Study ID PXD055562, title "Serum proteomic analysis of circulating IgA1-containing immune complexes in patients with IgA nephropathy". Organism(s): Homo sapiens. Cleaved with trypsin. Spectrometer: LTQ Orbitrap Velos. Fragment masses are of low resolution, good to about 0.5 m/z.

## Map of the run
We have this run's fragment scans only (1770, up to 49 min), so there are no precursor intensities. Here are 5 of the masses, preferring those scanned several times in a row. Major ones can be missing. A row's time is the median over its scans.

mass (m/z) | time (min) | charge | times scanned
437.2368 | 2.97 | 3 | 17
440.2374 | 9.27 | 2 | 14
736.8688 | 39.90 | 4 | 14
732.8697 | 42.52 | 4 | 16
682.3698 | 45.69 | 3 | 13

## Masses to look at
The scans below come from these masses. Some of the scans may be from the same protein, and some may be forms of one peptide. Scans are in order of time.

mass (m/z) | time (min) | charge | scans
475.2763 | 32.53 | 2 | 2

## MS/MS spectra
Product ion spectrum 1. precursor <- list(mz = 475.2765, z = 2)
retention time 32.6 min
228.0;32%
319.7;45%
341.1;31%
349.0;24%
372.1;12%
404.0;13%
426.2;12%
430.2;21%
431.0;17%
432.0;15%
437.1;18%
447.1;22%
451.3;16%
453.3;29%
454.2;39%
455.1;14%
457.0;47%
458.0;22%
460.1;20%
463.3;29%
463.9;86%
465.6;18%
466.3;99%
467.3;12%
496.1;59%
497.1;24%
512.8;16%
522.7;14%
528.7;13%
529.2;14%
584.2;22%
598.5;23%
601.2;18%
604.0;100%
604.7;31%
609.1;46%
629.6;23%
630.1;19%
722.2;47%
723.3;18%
Assignments: p-18^2 466.3, y4 496.1, y6 722.2, y5 609.1, b4 454.2, b2 228.0, b3 341.1, y3 349.0, y4 M+1 497.1, b5-17 584.2, b5 601.2, y6 M+1 723.3, b4 M+1 455.1, a4 426.2
Candidates:
  INLLFSSR | probable, 95%

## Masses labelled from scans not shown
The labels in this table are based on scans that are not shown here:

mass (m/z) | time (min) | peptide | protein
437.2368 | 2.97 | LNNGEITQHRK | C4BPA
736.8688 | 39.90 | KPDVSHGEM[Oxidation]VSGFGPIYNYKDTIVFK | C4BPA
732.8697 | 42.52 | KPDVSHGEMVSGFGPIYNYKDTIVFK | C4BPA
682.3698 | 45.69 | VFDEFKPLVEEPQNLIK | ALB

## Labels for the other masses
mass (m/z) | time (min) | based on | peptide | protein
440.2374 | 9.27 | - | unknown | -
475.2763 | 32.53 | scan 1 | INLLFSSR | C4B (or a close relative)